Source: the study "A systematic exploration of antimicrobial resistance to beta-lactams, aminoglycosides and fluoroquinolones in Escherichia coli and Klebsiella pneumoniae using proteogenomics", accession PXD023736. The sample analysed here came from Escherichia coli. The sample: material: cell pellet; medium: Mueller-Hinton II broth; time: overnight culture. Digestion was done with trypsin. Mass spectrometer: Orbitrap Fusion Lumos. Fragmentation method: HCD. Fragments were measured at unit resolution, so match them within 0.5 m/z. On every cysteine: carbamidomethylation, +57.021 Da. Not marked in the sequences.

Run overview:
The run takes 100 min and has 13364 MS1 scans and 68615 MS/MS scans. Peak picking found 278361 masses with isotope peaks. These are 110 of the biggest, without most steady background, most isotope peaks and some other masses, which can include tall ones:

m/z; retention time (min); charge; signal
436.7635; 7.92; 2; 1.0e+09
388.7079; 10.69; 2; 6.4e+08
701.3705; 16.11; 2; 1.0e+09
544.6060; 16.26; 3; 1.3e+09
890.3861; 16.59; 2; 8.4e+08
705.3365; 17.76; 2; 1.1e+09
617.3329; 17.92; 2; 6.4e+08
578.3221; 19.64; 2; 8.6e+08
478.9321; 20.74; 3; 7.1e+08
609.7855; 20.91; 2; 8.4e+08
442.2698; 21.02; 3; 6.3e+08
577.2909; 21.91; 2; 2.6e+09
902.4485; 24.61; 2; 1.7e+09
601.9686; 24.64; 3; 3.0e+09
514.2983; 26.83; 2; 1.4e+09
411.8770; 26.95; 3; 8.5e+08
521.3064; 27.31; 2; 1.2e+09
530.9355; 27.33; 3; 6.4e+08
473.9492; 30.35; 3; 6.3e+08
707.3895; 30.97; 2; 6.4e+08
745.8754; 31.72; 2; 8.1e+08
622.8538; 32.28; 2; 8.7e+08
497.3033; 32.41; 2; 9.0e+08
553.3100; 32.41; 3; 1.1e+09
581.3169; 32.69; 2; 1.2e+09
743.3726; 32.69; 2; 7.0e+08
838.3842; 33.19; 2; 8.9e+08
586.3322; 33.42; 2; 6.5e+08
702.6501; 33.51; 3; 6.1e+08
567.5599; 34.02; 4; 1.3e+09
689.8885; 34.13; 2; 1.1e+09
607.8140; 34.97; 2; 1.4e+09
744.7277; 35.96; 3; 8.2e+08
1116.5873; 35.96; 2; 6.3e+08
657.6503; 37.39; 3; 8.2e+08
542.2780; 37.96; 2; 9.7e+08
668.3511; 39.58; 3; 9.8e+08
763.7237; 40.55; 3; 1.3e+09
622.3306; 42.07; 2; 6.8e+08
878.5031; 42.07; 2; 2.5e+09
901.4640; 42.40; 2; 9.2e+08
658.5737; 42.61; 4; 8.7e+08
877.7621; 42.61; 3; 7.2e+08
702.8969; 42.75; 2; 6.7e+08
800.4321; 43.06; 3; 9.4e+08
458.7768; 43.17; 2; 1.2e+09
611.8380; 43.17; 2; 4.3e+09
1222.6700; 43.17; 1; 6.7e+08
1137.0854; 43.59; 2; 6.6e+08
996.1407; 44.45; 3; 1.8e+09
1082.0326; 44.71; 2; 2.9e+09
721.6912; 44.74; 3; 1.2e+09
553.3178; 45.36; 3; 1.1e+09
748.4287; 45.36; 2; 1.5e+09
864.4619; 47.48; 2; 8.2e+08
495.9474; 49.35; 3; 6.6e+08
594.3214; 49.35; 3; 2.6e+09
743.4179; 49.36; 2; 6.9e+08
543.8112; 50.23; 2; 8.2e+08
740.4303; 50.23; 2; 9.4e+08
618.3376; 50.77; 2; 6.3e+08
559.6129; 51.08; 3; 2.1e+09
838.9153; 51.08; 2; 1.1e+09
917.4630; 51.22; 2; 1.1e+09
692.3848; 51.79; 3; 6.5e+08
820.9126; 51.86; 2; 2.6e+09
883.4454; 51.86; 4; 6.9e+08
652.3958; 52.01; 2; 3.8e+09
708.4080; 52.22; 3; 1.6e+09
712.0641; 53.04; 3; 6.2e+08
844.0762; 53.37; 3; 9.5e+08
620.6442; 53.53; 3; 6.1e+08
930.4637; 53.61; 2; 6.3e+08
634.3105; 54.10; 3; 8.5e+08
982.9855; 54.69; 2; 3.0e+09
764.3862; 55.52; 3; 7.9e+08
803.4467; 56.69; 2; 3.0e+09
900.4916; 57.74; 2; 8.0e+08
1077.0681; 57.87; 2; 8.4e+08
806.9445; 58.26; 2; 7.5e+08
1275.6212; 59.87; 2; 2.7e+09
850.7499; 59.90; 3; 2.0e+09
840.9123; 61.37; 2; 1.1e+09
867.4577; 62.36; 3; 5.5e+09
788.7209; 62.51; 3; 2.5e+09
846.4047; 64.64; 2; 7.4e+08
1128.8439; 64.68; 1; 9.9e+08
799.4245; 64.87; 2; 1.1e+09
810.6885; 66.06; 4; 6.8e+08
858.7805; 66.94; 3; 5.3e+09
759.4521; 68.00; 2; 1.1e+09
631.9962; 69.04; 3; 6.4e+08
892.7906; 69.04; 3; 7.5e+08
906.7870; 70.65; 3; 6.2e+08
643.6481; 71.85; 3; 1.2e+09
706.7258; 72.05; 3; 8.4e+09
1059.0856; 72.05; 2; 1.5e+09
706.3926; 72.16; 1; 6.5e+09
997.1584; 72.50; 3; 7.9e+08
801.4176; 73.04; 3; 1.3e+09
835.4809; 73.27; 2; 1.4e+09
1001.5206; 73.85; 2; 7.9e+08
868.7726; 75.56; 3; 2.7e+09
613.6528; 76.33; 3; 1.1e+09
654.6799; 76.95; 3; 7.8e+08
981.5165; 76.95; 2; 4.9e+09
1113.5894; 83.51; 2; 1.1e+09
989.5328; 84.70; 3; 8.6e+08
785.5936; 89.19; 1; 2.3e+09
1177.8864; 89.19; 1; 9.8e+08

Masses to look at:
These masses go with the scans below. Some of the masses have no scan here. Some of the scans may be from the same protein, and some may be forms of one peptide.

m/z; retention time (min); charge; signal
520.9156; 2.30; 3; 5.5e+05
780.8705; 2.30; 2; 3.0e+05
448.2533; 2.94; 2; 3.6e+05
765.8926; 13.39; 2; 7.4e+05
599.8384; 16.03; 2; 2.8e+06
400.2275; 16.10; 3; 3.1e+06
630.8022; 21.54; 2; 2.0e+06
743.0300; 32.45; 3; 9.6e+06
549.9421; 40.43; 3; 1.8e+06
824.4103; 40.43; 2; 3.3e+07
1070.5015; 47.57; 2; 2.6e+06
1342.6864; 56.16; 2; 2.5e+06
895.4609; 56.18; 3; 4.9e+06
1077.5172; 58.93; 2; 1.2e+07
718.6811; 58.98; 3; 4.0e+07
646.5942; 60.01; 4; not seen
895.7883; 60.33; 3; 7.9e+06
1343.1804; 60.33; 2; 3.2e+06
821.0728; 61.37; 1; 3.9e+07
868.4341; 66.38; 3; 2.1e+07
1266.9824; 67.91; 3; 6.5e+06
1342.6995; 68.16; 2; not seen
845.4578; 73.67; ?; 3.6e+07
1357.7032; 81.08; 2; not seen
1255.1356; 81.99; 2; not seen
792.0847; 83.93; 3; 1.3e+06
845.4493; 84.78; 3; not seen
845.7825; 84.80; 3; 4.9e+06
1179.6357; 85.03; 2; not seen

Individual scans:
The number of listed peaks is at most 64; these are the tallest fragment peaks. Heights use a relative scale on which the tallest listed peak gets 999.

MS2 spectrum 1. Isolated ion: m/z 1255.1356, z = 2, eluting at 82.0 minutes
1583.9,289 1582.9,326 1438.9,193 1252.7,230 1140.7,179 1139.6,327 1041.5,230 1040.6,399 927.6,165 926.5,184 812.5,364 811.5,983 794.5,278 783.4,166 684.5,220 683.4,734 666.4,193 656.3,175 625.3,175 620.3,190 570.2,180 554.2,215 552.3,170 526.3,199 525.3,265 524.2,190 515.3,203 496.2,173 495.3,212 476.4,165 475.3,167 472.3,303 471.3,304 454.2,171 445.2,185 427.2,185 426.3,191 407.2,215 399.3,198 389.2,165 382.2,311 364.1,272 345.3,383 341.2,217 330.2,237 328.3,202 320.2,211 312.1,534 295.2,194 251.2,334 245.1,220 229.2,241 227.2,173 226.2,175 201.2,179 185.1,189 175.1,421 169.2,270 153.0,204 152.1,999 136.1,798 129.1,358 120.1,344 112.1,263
Fragment ions: 175.1 = y1 +R, 345.3 = y3 +GI, 515.3 = y5 +GI, 683.4 = y7 +PA, 811.5 = y8 +Q, 926.5 = y9 +D, 1040.6 = y10 +N, 1139.6 = y11 +V, 1252.7 = y12 +L, 1438.9 = y13 +W, 1582.9 = y15 +GS, 320.2 = b3 +FGD, 407.2 = b4 +S, 570.2 = b5 +Y, 328.3 = y3-NH3, 666.4 = y7-NH3, 794.5 = y8-NH3, 389.2 = b4-H2O, 552.3 = b5-H2O, 136.1 = immonium Y, 684.5 = y7+i, 812.5 = y8+i, 1041.5 = y10+i, 1140.7 = y11+i, 1583.9 = y15+i
Best match: FGDSYMLIGSWLVNDQPAGIGIR (confident)
Source protein: Putative acid--amine ligase YgiC (ygiC, P0ADT7)

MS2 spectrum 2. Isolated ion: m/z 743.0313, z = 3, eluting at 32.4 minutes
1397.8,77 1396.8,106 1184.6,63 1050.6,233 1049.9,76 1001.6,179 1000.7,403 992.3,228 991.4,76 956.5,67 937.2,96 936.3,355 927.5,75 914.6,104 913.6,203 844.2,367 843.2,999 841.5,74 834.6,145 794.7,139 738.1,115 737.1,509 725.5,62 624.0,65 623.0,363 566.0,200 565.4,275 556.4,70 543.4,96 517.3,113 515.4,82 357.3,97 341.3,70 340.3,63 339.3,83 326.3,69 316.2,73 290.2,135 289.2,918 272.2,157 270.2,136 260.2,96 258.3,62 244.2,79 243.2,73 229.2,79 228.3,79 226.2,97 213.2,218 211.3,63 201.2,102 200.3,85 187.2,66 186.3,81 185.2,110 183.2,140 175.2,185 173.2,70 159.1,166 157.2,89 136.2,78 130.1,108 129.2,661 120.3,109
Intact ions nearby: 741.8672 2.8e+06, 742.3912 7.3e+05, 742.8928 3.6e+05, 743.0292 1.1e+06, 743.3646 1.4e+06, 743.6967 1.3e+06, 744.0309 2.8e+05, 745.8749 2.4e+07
Fragment ions: 175.2 = y1 +R, 289.2 = y2 +N, 517.3 = y4 +LD, 565.4 = y9^2, 623.0 = y10^2 +D, 794.7 = y13^2 +DLD, 843.2 = y14^2 +P, 936.3 = y15^2 +W, 1000.7 = y16^2 +E, 1049.9 = y17^2 +V, 228.3 = b2 +KV, 357.3 = b3 +E, 543.4 = b4 +W, 157.2 = y1-H2O, 913.6 = y7-NH3, 991.4 = y16-H2O^2, 211.3 = b2-NH3, 339.3 = b3-H2O, 200.3 = a2, 515.4 = a4, 272.2 = b4^2 or y2-NH3, 159.1 = immonium W, 914.6 = y7-NH3+i
Best match: KVEWPDLDDAQRQELDNR (confident)
Source protein: Peptidase B (pepB, P58473)

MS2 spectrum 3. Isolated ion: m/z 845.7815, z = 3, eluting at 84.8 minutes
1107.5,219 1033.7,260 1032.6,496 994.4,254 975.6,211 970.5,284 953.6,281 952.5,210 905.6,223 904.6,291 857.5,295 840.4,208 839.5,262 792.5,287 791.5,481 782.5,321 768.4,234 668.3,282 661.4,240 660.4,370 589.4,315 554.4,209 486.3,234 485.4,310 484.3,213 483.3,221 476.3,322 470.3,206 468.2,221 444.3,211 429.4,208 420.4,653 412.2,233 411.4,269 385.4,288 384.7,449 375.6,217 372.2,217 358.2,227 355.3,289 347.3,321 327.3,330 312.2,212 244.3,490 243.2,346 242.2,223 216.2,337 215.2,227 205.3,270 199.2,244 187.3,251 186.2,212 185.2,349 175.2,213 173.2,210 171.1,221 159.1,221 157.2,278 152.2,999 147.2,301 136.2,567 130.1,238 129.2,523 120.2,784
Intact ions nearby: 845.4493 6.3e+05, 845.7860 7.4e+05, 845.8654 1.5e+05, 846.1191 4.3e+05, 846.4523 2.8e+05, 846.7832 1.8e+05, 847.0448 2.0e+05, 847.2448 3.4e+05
Fragment ions: 147.2 = y1 +K, 347.3 = y3 +SI, 476.3 = y4 +E, 589.4 = y5 +L, 660.4 = y6 +A, 791.5 = y7 +M, 904.6 = y8 +I, 975.6 = y9 +A, 1032.6 = y10 +G, 216.2 = b2 +QS, 372.2 = b4 +GV, 857.5 = b10, 970.5 = b11 +L, 129.2 = y1-H2O, 242.2 = y2-H2O, 243.2 = y2-NH3, 199.2 = b2-NH3, 483.3 = b6-NH3, 668.3 = b8-NH3, 768.4 = b9-H2O, 953.6 = b11-NH3, 429.4 = b5 or b10^2, 120.2 = immonium F, 792.5 = y7+i, 1033.7 = y10+i
Best match: QSGVGANATALIGFSQGAIMALESIK with an M+1 precursor (confident)
Source protein: Phospholipase/carboxylesterase/thioesterase domain-containing protein (ypfH, A0A0H3JG25)

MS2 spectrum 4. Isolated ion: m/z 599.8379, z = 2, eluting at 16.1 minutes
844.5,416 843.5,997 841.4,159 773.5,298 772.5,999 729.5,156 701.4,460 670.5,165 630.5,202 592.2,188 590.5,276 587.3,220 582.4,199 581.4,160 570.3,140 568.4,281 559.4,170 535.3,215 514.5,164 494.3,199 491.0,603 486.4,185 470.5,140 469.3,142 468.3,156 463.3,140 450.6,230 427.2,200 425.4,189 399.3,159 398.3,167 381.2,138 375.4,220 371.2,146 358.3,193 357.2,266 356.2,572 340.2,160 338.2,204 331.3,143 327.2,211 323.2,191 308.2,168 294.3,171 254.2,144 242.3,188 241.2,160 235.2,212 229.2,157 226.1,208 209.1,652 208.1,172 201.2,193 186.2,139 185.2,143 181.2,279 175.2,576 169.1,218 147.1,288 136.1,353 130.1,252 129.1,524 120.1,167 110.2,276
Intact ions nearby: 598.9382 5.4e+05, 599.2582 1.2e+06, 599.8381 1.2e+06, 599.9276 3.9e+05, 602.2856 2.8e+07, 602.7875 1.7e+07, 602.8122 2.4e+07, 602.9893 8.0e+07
Fragment ions: 175.2 = y1 +R, 375.4 = y3 +VT, 559.4 = y5 +IA, 630.5 = y6 +A, 701.4 = y7 +A, 772.5 = y8 +A, 843.5 = y9 +A, 491.0 = y10^2 +H, 356.2 = b3 +FAH, 427.2 = b4 +A, 201.2 = b2-H2O, 338.2 = b3-H2O, 110.2 = immonium H, 773.5 = y8+i, 844.5 = y9+i
Best match: FAHAAAAIAVTR (confident)
Source protein: Ribokinase (rbsK, P0A9J7)

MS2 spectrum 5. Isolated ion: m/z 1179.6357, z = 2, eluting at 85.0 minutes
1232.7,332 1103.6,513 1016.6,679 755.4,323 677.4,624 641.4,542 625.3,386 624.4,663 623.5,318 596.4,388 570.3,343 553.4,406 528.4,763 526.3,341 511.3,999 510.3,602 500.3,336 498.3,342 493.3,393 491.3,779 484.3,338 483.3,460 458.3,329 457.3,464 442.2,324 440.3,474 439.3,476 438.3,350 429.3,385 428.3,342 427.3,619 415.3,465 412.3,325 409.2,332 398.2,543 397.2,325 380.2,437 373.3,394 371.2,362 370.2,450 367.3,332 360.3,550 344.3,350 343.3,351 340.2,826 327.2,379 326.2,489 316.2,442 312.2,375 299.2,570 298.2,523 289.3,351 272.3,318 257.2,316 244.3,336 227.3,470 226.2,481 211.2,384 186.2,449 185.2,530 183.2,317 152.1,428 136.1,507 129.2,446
Fragment ions: 289.3 = y3 +AAK, 360.3 = y4 +A, 491.3 = y5 +M, 677.4 = y7 +SV, 1016.6 = y10 +PLE, 1103.6 = y11 +S, 1232.7 = y12 +E, 185.2 = b2 +IA, 299.2 = b3 +N, 370.2 = b4 +A, 457.3 = b5 +S, 528.4 = b6 +A, 641.4 = b7 +L, 129.2 = y1-H2O, 439.3 = b5-H2O, 510.3 = b6-H2O, 511.3 = b6-NH3, 624.4 = b7-NH3
Best match: IANASALLMQLESPLESVMAAAK (probable)
Source protein: Ribokinase (rbsK, P0A9J7)

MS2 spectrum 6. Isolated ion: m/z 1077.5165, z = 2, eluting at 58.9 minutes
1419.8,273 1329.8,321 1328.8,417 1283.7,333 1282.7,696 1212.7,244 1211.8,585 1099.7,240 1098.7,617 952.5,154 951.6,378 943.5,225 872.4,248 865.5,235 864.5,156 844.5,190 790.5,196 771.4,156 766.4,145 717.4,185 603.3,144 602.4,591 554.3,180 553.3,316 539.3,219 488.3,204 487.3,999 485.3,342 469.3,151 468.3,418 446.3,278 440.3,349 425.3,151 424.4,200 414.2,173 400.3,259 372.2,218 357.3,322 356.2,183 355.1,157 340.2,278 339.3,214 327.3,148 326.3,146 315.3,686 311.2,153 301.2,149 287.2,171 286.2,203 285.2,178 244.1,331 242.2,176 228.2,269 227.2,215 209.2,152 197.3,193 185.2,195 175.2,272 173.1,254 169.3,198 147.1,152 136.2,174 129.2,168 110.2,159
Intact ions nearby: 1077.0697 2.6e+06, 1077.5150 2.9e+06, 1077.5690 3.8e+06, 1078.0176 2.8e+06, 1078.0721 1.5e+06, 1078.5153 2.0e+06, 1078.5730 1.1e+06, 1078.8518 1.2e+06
Fragment ions: 175.2 = y1 +R, 487.3 = y5, 602.4 = y6 +D, 864.5 = y8 +FD, 951.6 = y9 +S, 1098.7 = y10 +F, 1211.8 = y11 +L, 1282.7 = y12 +A, 1419.8 = y13 +H, 173.1 = b2 +TA, 286.2 = b3 +L, 872.4 = b8, 943.5 = b9 +A, 285.2 = y3-H2O, 440.3 = b5-NH3, 315.3 = a4, 844.5 = a8, 717.4 = y7 or b7-H2O, 110.2 = immonium H, 136.2 = immonium Y, 488.3 = y5+i, 603.3 = y6+i, 952.5 = y9+i, 1099.7 = y10+i, 1212.7 = y11+i, 1283.7 = y12+i
Best match: TALGNDYHALFSFDDALAGR (confident)
Source protein: Peptidase B (pepB, P58473)

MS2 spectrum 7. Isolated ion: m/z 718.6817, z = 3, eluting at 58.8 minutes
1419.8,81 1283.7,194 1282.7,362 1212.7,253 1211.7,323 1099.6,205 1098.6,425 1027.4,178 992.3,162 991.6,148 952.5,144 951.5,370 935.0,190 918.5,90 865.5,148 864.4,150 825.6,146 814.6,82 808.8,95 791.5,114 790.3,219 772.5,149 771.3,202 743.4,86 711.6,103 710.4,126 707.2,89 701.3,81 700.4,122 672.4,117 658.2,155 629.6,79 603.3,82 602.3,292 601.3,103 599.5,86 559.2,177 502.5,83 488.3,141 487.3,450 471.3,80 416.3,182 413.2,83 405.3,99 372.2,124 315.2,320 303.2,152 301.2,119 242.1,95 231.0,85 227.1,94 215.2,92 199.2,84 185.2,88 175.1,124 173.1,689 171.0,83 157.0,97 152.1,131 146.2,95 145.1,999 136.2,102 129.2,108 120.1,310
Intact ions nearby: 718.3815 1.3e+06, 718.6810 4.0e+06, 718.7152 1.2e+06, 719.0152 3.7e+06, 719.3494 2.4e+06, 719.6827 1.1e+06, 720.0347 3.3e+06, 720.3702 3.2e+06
Same neutral mass as scan 6, at another charge and at about the same time. The peaks in common include that scan's y5, y6, y8, y9, y10, y11, y12 and y13.
Fragment ions: 175.1 = y1 +R, 303.2 = y3 +AG, 152.1 = y3^2, 416.3 = y4 +L, 487.3 = y5 +A, 602.3 = y6 +D, 864.4 = y8 +FD, 951.5 = y9 +S, 1098.6 = y10 +F, 1211.7 = y11 +L, 1282.7 = y12 +A, 1419.8 = y13 +H, 935.0 = y17^2, 991.6 = y18^2 +L, 1027.4 = y19^2 +A, 173.1 = b2 +TA, 215.2 = y2-NH3, 700.4 = y7-NH3, 825.6 = b15-H2O^2, 145.1 = a2, 315.2 = a4, 710.4 = y13^2 or b13-H2O^2, 120.1 = immonium F, 136.2 = immonium Y, 488.3 = y5+i, 603.3 = y6+i, 952.5 = y9+i, 1099.6 = y10+i, 1212.7 = y11+i, 1283.7 = y12+i
Best match: TALGNDYHALFSFDDALAGR (confident)
Source protein: Peptidase B (pepB, P58473)

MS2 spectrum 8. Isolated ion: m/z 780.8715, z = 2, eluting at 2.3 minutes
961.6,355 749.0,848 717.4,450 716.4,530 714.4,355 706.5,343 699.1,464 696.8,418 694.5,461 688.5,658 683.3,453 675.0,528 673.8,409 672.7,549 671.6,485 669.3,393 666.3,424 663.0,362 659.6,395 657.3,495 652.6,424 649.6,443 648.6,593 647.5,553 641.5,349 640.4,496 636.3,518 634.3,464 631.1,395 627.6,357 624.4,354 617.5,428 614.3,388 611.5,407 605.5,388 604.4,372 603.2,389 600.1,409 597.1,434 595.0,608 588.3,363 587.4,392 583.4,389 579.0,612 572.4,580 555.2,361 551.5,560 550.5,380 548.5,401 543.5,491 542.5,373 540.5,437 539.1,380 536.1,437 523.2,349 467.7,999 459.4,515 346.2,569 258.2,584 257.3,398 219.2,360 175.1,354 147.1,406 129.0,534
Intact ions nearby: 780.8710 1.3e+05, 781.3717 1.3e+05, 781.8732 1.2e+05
Fragment ions: 147.1 = y1 +K, 346.2 = y3 +AQ, 459.4 = y4 +I, 688.5 = y6 +KT, 961.6 = y9 +GTD, 219.2 = b2 +M(ox)A, 600.1 = b5 +DEH, 657.3 = b6 +G, 257.3 = y2-H2O
Best match: M(ox)ADEHGTDKTIAQK (confident)
Source protein: Glycerol-3-phosphate acyltransferase (plsB, P0A7A7)

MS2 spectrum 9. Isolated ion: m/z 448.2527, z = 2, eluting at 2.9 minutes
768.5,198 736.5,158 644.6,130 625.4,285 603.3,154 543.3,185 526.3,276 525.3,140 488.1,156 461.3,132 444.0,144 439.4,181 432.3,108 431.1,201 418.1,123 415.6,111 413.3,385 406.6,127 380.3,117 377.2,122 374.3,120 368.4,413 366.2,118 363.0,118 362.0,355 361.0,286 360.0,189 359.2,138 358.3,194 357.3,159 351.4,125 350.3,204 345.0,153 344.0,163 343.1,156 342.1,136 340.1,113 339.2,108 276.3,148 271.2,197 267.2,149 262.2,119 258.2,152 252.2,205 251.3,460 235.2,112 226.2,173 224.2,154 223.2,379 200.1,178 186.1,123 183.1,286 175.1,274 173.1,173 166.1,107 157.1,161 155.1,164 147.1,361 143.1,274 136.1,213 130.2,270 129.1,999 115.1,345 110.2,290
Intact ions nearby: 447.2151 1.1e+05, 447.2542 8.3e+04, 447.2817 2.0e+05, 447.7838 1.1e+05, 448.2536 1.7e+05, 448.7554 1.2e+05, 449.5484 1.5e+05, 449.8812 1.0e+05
Fragment ions: 147.1 = y1 +K, 276.3 = y2 +E, 413.3 = y3 +H, 526.3 = y4 +L, 625.4 = y5 +V, 143.1 = b2 +AA, 271.2 = b3 +Q, 129.1 = y1-H2O, 258.2 = y2-H2O, 736.5 = y6-NH3, 368.4 = y6-H2O^2, 115.1 = a2, 439.4 = prec-H2O^2, 110.2 = immonium H
Best match: AAQVLHEK (confident)
Source protein: Ribokinase (rbsK, P0A9J7)

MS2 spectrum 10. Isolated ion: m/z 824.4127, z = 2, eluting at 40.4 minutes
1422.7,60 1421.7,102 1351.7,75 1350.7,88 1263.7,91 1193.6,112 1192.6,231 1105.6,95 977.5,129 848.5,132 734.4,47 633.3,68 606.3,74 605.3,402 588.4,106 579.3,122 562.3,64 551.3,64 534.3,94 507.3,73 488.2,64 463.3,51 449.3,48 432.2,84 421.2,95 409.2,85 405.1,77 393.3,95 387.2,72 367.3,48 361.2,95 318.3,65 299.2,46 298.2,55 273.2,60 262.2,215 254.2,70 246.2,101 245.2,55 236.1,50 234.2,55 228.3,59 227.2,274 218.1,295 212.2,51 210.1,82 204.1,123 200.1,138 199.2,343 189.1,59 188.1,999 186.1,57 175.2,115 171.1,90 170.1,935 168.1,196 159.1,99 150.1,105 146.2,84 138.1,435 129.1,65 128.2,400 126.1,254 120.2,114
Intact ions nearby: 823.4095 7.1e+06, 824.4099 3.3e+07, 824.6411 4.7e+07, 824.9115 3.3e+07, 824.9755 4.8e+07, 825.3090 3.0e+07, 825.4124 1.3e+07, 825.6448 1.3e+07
Fragment ions: 175.2 = y1 +R, 361.2 = y2 +W, 605.3 = y4 +PF, 734.4 = y5 +E, 848.5 = y6 +N, 977.5 = y7 +E, 1105.6 = y8 +Q, 1192.6 = y9 +S, 1263.7 = y10 +A, 1350.7 = y11 +S, 1421.7 = y12 +A, 227.2 = b2 +LL, 298.2 = b3 +A, 588.4 = y4-NH3, 210.1 = b2-NH3, 367.3 = b4-H2O, 199.2 = a2, 120.2 = immonium F, 159.1 = immonium W, 606.3 = y4+i, 1193.6 = y9+i, 1351.7 = y11+i, 1422.7 = y12+i
Best match: LLASASQENEPFWR (confident)
Source protein: Peptidase B (pepB, P58473)

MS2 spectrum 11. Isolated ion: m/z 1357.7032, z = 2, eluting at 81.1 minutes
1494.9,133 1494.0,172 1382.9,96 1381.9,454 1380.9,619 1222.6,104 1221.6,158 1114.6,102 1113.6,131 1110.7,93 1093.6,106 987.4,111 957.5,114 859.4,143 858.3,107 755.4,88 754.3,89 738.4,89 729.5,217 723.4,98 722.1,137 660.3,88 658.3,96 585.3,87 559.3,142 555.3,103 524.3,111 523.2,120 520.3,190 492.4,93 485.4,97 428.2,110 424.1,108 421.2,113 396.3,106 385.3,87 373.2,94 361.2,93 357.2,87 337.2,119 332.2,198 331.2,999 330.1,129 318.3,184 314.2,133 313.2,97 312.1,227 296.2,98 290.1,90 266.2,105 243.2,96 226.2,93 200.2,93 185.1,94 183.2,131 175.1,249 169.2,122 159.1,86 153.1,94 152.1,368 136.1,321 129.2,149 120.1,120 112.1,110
Fragment ions: 175.1 = y1 +R, 331.2 = y3 +GV, 559.3 = y5 +ID, 658.3 = y6 +V, 729.5 = y7 +A, 957.5 = y9 +VE, 1113.6 = y11 +GV, 1380.9 = y14 +PVA, 1494.0 = y15 +L, 332.2 = b3 +FSP, 754.3 = b7, 1093.6 = b10 +MAH, 1221.6 = b11 +Q, 361.2 = a4, 314.2 = b3-H2O or y3-NH3, 136.1 = immonium Y, 1114.6 = y11+i, 1222.6 = b11+i, 1381.9 = y14+i, 1494.9 = y15+i
Best match: FSPGYMAMAHQLPVAGVVEAVIDGVR (probable)
Source protein: Adenosine deaminase (add, P22333)

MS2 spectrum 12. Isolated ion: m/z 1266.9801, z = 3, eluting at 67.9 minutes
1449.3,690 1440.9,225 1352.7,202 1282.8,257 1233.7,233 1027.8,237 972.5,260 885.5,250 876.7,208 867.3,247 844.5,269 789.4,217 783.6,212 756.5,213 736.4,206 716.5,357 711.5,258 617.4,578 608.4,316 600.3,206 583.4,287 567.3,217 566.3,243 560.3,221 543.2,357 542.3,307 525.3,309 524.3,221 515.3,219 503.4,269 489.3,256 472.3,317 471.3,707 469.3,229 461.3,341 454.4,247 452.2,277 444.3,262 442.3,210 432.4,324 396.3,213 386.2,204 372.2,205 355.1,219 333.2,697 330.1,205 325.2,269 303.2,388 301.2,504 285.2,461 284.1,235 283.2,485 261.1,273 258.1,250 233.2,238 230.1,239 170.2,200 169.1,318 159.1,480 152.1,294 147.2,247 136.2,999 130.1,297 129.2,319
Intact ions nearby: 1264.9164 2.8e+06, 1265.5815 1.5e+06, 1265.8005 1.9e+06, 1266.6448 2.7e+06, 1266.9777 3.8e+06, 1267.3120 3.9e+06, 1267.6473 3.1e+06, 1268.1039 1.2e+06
Fragment ions: 147.2 = y1 +K, 333.2 = y2 +W, 432.4 = y3 +V, 503.4 = y4 +A, 617.4 = y5 +N, 716.5 = y6 +V, 844.5 = y7 +Q, 303.2 = b3 +TSN, 152.1 = b3^2, 489.3 = b4 +W, 560.3 = b5 +A, 789.4 = b7 +QT, 129.2 = y1-H2O, 600.3 = y5-NH3, 285.2 = b3-H2O, 471.3 = b4-H2O, 542.3 = b5-H2O, 885.5 = b8-NH3, 461.3 = a4, 972.5 = y8 or y18^2, 159.1 = immonium W
Best match: TSNWAQTLPPEQRPTFTQVASLAETAQQVNAVWK with an M+1 precursor (unlikely); or TSNWAQTLPPEQRPTFTQ(deam)VASLAETAQQVNAVWK (unlikely); or TSNWAQTLPPEQ(deam)RPTFTQVASLAETAQQVNAVWK (unlikely)
Source protein: Pyridoxal phosphate phosphatase YbhA (ybhA, P21829), if the peptide is right

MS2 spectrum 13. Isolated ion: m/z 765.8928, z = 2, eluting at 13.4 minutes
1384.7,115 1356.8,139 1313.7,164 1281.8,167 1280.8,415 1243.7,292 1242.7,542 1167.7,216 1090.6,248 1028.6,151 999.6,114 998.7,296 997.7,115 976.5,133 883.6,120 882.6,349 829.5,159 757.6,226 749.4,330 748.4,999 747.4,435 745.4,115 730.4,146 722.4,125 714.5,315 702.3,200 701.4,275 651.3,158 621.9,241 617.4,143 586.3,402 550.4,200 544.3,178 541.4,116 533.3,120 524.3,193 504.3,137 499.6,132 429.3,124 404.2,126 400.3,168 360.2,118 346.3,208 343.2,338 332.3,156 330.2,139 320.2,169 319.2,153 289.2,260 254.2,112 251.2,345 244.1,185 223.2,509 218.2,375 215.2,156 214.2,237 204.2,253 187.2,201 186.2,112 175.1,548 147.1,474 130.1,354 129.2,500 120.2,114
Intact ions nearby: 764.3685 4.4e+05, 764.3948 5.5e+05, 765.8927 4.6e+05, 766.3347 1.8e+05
Fragment ions: 147.1 = y1 +K, 218.2 = y2 +A, 289.2 = y3 +A, 404.2 = y4 +D, 533.3 = y5 +E, 215.2 = b2 +LT, 541.4 = b5 +GIR, 883.6 = b8 +VEN, 998.7 = b9 +D, 1242.7 = b11 +ED, 1313.7 = b12 +A, 1384.7 = b13 +A, 129.2 = y1-H2O, 254.2 = b3-H2O, 524.3 = b5-NH3, 187.2 = a2, 244.1 = a3, 999.6 = b9+i, 1243.7 = b11+i
Best match: LTGIRVENDEDAAK (confident)
Source protein: Ribokinase (rbsK, P0A9J7)

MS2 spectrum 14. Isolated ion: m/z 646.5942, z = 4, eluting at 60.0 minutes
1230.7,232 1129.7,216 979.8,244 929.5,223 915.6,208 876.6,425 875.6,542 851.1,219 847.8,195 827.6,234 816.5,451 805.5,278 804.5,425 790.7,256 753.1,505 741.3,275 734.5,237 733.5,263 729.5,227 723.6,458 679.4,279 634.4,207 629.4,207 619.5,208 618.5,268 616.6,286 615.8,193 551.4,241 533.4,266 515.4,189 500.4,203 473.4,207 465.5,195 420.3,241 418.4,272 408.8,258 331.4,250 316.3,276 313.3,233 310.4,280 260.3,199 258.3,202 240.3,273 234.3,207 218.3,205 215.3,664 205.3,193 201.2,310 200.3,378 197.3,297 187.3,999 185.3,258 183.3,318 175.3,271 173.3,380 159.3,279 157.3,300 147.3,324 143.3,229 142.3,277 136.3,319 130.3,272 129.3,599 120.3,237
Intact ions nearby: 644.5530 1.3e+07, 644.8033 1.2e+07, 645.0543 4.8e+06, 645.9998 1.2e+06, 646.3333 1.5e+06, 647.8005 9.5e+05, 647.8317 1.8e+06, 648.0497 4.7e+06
Fragment ions: 147.3 = y1 +K, 260.3 = y2 +L, 420.3 = y3 +C, 551.4 = y4 +M, 679.4 = y5 +Q, 816.5 = y6 +H, 408.8 = y6^2, 929.5 = y7 +L, 465.5 = y7^2, 1129.7 = y9 +AE, 1230.7 = y10 +T, 851.1 = y14^2, 979.8 = y16^2 +EK, 753.1 = y19^3 +AQV, 790.7 = y20^3 +L, 215.3 = b2 +LT, 200.3 = b4^2 +LA, 129.3 = y1-H2O, 533.4 = y4-H2O, 197.3 = b2-H2O, 310.4 = b3-H2O, 875.6 = b16-H2O^2, 187.3 = a2
Best match: LTLAQVEKLEEVTAELHQMCLK (confident)
Source protein: Putative acid--amine ligase YgiC (ygiC, P0ADT7)

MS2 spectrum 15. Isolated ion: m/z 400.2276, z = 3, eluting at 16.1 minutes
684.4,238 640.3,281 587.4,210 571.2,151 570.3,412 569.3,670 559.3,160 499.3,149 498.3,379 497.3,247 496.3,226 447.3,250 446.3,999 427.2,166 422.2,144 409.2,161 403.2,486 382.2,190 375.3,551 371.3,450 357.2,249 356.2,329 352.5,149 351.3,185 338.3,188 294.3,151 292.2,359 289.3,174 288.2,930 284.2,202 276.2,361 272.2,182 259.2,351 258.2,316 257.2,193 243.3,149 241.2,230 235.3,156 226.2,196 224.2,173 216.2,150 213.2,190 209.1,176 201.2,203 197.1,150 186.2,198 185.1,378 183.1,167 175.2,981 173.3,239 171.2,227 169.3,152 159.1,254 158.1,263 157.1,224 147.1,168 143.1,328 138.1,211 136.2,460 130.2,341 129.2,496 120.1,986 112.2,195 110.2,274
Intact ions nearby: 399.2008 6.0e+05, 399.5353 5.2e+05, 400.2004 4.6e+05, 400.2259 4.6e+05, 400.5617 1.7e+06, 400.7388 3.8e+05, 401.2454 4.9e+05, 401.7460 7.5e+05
The same neutral mass as scan 4, in a different charge state and at about the same time. Recurring here: scan 4's b3, b4, y1, y3 and y5.
Fragment ions: 175.2 = y1 +R, 276.2 = y2 +T, 375.3 = y3 +V, 446.3 = y4 +A, 559.3 = y5 +I, 422.2 = y9^2, 356.2 = b3 +FAH, 427.2 = b4 +A, 498.3 = b5 +A, 569.3 = b6 +A, 640.3 = b7 +A, 157.1 = y1-H2O, 409.2 = b4-H2O, 351.3 = y7^2 or y11^3, 120.1 = immonium F, 447.3 = y4+i, 499.3 = b5+i
Best match: FAHAAAAIAVTR (confident)
Source protein: Ribokinase (rbsK, P0A9J7)

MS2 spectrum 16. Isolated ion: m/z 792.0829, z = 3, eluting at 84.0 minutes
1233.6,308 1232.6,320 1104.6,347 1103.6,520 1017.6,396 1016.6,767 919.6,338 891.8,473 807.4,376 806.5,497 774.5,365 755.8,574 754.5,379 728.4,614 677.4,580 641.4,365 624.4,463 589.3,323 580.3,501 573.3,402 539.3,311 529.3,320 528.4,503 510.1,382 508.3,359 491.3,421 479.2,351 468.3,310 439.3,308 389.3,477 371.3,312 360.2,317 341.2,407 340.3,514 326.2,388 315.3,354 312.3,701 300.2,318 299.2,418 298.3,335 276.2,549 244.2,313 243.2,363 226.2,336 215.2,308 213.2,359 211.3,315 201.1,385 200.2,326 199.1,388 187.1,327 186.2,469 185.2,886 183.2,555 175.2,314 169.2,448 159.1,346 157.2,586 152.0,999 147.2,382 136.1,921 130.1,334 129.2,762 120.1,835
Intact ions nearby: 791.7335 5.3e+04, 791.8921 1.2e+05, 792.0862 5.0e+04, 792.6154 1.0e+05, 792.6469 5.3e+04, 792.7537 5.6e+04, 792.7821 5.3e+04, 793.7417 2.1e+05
Against scan 5, the neutral mass is about 15.97 Da heavier. Recurring here: that scan's b6, b7, y4, y5, y7, y10, y11 and y12.
Fragment ions: 147.2 = y1 +K, 360.2 = y4 +AAA, 491.3 = y5 +M, 677.4 = y7 +SV, 806.5 = y8 +E, 919.6 = y9 +L, 1016.6 = y10 +P, 1103.6 = y11 +S, 1232.6 = y12 +E, 185.2 = b2 +IA, 299.2 = b3 +N, 528.4 = b6 +ASA, 641.4 = b7 +L, 754.5 = b8 +L, 728.4 = b14^2, 129.2 = y1-H2O, 439.3 = b5-H2O, 157.2 = a2, 1017.6 = y10+i, 1104.6 = y11+i, 1233.6 = y12+i
Best match: IANASALLM(ox)QLESPLESVMAAAK (confident)
Source protein: Ribokinase (rbsK, P0A9J7)

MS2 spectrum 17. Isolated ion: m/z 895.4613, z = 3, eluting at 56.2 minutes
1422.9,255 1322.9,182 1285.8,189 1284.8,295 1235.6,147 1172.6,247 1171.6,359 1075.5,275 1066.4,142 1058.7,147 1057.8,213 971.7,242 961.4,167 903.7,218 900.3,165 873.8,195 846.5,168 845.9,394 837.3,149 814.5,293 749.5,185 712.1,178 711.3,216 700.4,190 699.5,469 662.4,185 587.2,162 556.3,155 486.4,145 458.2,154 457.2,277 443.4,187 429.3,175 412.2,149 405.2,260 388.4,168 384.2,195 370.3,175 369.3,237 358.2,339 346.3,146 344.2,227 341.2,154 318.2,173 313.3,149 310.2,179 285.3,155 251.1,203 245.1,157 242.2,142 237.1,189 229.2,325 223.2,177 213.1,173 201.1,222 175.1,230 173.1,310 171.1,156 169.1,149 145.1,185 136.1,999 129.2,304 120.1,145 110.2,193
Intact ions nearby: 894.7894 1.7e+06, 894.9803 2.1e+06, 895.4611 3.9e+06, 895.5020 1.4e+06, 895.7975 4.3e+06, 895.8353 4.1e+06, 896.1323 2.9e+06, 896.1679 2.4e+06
Fragment ions: 175.1 = y1 +R, 699.5 = y6, 814.5 = y7 +D, 1171.6 = y11, 1284.8 = y12 +L, 903.7 = y17^2, 961.4 = y18^2 +D, 1075.5 = y20^2 +NN, 173.1 = b2 +AT, 318.2 = b3-H2O, 405.2 = b4-H2O, 145.1 = a2, 711.3 = y13^2 or y20-H2O^3, 110.2 = immonium H, 136.1 = immonium Y, 700.4 = y6+i, 1172.6 = y11+i, 1285.8 = y12+i
Best match: ATYSINNDGITLHLNGADDLGLIQR (probable)
Source protein: Peptidase B (pepB, P58473)

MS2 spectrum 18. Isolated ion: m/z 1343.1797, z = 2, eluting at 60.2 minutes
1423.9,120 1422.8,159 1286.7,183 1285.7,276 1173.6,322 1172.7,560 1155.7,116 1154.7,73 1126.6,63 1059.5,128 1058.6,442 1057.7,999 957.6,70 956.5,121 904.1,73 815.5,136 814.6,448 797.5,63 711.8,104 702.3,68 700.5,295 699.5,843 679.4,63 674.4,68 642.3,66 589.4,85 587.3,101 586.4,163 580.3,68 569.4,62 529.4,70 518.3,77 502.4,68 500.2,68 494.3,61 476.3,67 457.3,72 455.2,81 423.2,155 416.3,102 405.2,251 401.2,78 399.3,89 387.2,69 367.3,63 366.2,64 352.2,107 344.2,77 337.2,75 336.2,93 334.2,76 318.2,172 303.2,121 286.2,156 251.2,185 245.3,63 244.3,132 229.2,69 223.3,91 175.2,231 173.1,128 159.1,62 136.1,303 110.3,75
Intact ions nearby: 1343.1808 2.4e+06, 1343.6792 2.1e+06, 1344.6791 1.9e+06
Relative to scan 17, this peptide measures about 0.98 Da heavier. Shared peaks include scan 17's b2, y1, y6, y7 and y17^2.
Fragment ions: 175.2 = y1 +R, 303.2 = y2 +Q, 416.3 = y3 +I, 529.4 = y4 +L, 586.4 = y5 +G, 699.5 = y6 +L, 814.6 = y7 +D, 1057.7 = y10 +GAD, 1172.7 = y11 +N(deam), 1285.7 = y12 +L, 1422.8 = y13 +H, 711.8 = y13^2, 904.1 = y17^2, 173.1 = b2 +AT, 336.2 = b3 +Y, 423.2 = b4 +S, 286.2 = y2-NH3, 399.3 = y3-NH3, 569.4 = y5-NH3, 797.5 = y7-NH3, 1154.7 = y11-H2O, 1155.7 = y11-NH3, 318.2 = b3-H2O, 405.2 = b4-H2O, 518.3 = b5-H2O, 110.3 = immonium H, 136.1 = immonium Y, 700.5 = y6+i, 815.5 = y7+i, 1058.6 = y10+i, 1173.6 = y11+i, 1286.7 = y12+i, 1423.9 = y13+i
Best match: ATYSINNDGITLHLN(deam)GADDLGLIQR (probable)
Source protein: Peptidase B (pepB, P58473)

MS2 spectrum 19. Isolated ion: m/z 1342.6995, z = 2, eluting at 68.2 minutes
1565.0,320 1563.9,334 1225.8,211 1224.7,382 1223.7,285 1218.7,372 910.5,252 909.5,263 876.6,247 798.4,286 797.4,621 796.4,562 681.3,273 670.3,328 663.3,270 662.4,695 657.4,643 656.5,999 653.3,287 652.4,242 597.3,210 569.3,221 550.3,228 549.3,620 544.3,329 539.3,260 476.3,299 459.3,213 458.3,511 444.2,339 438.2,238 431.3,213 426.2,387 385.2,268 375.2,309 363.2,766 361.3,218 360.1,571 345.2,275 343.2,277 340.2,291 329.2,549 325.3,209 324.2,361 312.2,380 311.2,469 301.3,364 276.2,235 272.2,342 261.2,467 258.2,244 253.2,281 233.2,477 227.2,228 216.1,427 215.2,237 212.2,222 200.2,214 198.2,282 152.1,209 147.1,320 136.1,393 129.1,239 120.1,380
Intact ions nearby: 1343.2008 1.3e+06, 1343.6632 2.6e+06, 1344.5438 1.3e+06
Fragment ions: 272.2 = y2 +PR, 385.2 = y3 +L, 656.5 = y6 +GTL, 1223.7 = y11, 200.2 = b2 +AQ, 360.1 = b3 +C, 544.3 = b5 +LA, 681.3 = b6 +H, 796.4 = b7 +D, 909.5 = b8 +L, 1218.7 = b11 +PDP, 343.2 = b3-NH3, 653.3 = a6
Best match: AQCLAHDLPDPLEPLEIDGTLLPR with an M+1 precursor (probable)
Source protein: Glycerol-3-phosphate acyltransferase (plsB, P0A7A7)

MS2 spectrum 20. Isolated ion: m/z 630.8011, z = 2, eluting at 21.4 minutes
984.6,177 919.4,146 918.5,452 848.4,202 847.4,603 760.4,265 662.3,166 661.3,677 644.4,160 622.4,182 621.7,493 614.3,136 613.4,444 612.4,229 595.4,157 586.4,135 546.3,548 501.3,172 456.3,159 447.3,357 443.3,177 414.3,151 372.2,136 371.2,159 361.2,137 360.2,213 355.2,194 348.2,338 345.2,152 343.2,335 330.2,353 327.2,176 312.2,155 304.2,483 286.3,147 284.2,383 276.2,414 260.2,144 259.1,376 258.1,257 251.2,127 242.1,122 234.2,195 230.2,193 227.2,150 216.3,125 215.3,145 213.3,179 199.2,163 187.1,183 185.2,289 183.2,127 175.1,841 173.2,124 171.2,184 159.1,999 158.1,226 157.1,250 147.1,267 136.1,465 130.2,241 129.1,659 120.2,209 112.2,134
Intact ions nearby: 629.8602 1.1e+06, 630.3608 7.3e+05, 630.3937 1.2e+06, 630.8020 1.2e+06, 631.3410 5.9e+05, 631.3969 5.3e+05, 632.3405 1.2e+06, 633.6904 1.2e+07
Fragment ions: 175.1 = y1 +R, 360.2 = y3 +GQ, 546.3 = y5 +GE, 661.3 = y6 +N(deam), 760.4 = y7 +V, 847.4 = y8 +S, 918.5 = y9 +A, 157.1 = b2 +GV, 343.2 = b3 +W, 414.3 = b4 +A, 501.3 = b5 +S, 129.1 = a2, 621.7 = prec-H2O^2, 159.1 = immonium W, 662.3 = y6+i, 848.4 = y8+i, 919.4 = y9+i
Best match: GVWASVN(deam)GEGQR (confident)
Source protein: Ribokinase (rbsK, P0A9J7)

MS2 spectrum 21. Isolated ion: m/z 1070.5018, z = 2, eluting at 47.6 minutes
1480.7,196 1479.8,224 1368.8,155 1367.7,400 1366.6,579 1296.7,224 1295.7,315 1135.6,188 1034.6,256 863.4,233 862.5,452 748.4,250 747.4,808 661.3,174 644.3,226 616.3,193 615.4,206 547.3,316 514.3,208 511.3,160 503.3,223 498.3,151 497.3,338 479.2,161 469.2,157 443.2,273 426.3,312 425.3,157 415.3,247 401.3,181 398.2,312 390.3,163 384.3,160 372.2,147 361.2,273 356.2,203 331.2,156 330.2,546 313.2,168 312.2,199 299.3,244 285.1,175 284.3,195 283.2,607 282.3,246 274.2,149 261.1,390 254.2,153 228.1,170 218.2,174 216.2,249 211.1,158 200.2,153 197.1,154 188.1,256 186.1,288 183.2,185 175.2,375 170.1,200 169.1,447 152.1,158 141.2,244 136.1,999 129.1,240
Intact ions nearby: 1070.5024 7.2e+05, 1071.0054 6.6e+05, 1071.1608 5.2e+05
Fragment ions: 175.2 = y1 +R, 274.2 = y2 +V, 361.2 = y3 +S, 547.3 = y5 +GE, 747.4 = y7 +SI, 862.5 = y8 +D, 1034.6 = y10 +GD, 1135.6 = y11 +T, 1295.7 = y12 +C, 1366.6 = y13 +A, 1479.8 = y14 +I, 216.2 = b3 +SGA, 330.2 = b4 +N, 443.2 = b5 +I, 514.3 = b6 +A, 661.3 = b7 +F, 1480.7 = b15, 312.2 = b4-H2O, 425.3 = b5-H2O, 426.3 = b5-NH3, 497.3 = b6-NH3, 644.3 = b7-NH3, 188.1 = a3, 415.3 = a5, 498.3 = b6-NH3+i, 748.4 = y7+i, 863.4 = y8+i, 1296.7 = y12+i, 1367.7 = y13+i
Best match: SGANIAFIACTGDDSIGESVR (confident)
Source protein: Ribokinase (rbsK, P0A9J7)

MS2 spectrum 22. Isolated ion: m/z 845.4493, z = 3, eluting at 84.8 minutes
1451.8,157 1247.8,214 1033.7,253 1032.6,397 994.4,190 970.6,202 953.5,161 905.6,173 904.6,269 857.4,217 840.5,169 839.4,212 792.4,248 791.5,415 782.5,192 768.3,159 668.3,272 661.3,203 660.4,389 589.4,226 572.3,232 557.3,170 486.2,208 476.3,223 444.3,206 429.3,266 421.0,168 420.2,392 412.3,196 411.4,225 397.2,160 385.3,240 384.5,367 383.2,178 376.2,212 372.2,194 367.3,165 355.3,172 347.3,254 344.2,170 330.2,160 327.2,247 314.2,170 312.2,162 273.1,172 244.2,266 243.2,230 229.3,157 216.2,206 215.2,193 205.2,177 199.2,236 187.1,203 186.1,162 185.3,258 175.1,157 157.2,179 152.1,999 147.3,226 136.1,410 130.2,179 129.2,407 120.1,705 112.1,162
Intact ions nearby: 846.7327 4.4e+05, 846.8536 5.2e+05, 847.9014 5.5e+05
Fragment ions: 147.3 = y1 +K, 347.3 = y3 +SI, 476.3 = y4 +E, 589.4 = y5 +L, 660.4 = y6 +A, 791.5 = y7 +M, 904.6 = y8 +I, 1032.6 = y10 +GA, 1247.8 = y12 +SQ, 1451.8 = y14 +GF, 216.2 = b2 +QS, 273.1 = b3 +G, 372.2 = b4 +V, 429.3 = b5 +G, 857.4 = b10, 970.6 = b11 +L, 129.2 = y1-H2O, 243.2 = y2-NH3, 199.2 = b2-NH3, 355.3 = b4-NH3, 668.3 = b8-NH3, 768.3 = b9-H2O, 953.5 = b11-NH3, 344.2 = a4, 839.4 = b10-H2O or y16^2, 120.1 = immonium F, 661.3 = y6+i, 792.4 = y7+i, 905.6 = y8+i, 1033.7 = y10+i
Best match: QSGVGANATALIGFSQGAIMALESIK (confident)
Source protein: Phospholipase/carboxylesterase/thioesterase domain-containing protein (ypfH, A0A0H3JG25)

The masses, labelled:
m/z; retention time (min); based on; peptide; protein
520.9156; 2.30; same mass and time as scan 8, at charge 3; M(ox)ADEHGTDKTIAQK; plsB
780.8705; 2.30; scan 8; M(ox)ADEHGTDKTIAQK; plsB
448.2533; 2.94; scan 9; AAQVLHEK; rbsK
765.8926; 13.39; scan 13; LTGIRVENDEDAAK; rbsK
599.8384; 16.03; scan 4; FAHAAAAIAVTR; rbsK
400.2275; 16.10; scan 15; FAHAAAAIAVTR; rbsK
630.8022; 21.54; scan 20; GVWASVN(deam)GEGQR; rbsK
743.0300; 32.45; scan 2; KVEWPDLDDAQRQELDNR; pepB
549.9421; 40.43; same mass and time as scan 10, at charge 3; LLASASQENEPFWR; pepB
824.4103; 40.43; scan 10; LLASASQENEPFWR; pepB
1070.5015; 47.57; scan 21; SGANIAFIACTGDDSIGESVR; rbsK
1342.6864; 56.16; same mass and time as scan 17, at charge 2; ATYSINNDGITLHLNGADDLGLIQR; pepB
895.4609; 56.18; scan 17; ATYSINNDGITLHLNGADDLGLIQR; pepB
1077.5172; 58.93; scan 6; TALGNDYHALFSFDDALAGR; pepB
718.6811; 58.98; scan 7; TALGNDYHALFSFDDALAGR; pepB
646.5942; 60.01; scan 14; LTLAQVEKLEEVTAELHQMCLK; ygiC
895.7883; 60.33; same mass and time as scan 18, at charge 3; ATYSINNDGITLHLN(deam)GADDLGLIQR; pepB
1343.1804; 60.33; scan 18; ATYSINNDGITLHLN(deam)GADDLGLIQR; pepB
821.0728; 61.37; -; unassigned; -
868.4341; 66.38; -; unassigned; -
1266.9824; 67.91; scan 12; TSNWAQTLPPEQRPTFTQVASLAETAQQVNAVWK with an M+1 precursor (only a guess); ybhA, if the peptide is right
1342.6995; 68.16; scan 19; AQCLAHDLPDPLEPLEIDGTLLPR with an M+1 precursor; plsB
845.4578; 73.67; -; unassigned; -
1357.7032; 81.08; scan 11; FSPGYMAMAHQLPVAGVVEAVIDGVR; add
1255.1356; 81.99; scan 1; FGDSYMLIGSWLVNDQPAGIGIR; ygiC
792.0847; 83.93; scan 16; IANASALLM(ox)QLESPLESVMAAAK; rbsK
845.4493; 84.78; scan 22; QSGVGANATALIGFSQGAIMALESIK; ypfH
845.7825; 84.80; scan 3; QSGVGANATALIGFSQGAIMALESIK with an M+1 precursor; ypfH
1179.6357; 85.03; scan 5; IANASALLMQLESPLESVMAAAK; rbsK

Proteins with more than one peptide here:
- Scans 1 and 14: 2 peptides of Putative acid--amine ligase YgiC (ygiC, P0ADT7). These scans cover residues 40-61 and 344-366 of its 386 residues.
- Scans 2, 6, 7, 10, 17 and 18: 4 peptides of Peptidase B (pepB, P58473). These scans cover residues 22-46, 86-103 and 311-344 of its 427 residues.
- Scans 4, 5, 9, 13, 15, 16, 20 and 21: 6 peptides of Ribokinase (rbsK, P0A9J7). These scans cover residues 54-74, 132-154, 194-215, 228-239 and 277-288 of its 309 residues.
- Scans 8 and 19: 2 peptides of Glycerol-3-phosphate acyltransferase (plsB, P0A7A7). These scans cover residues 58-81 and 176-189 of its 807 residues.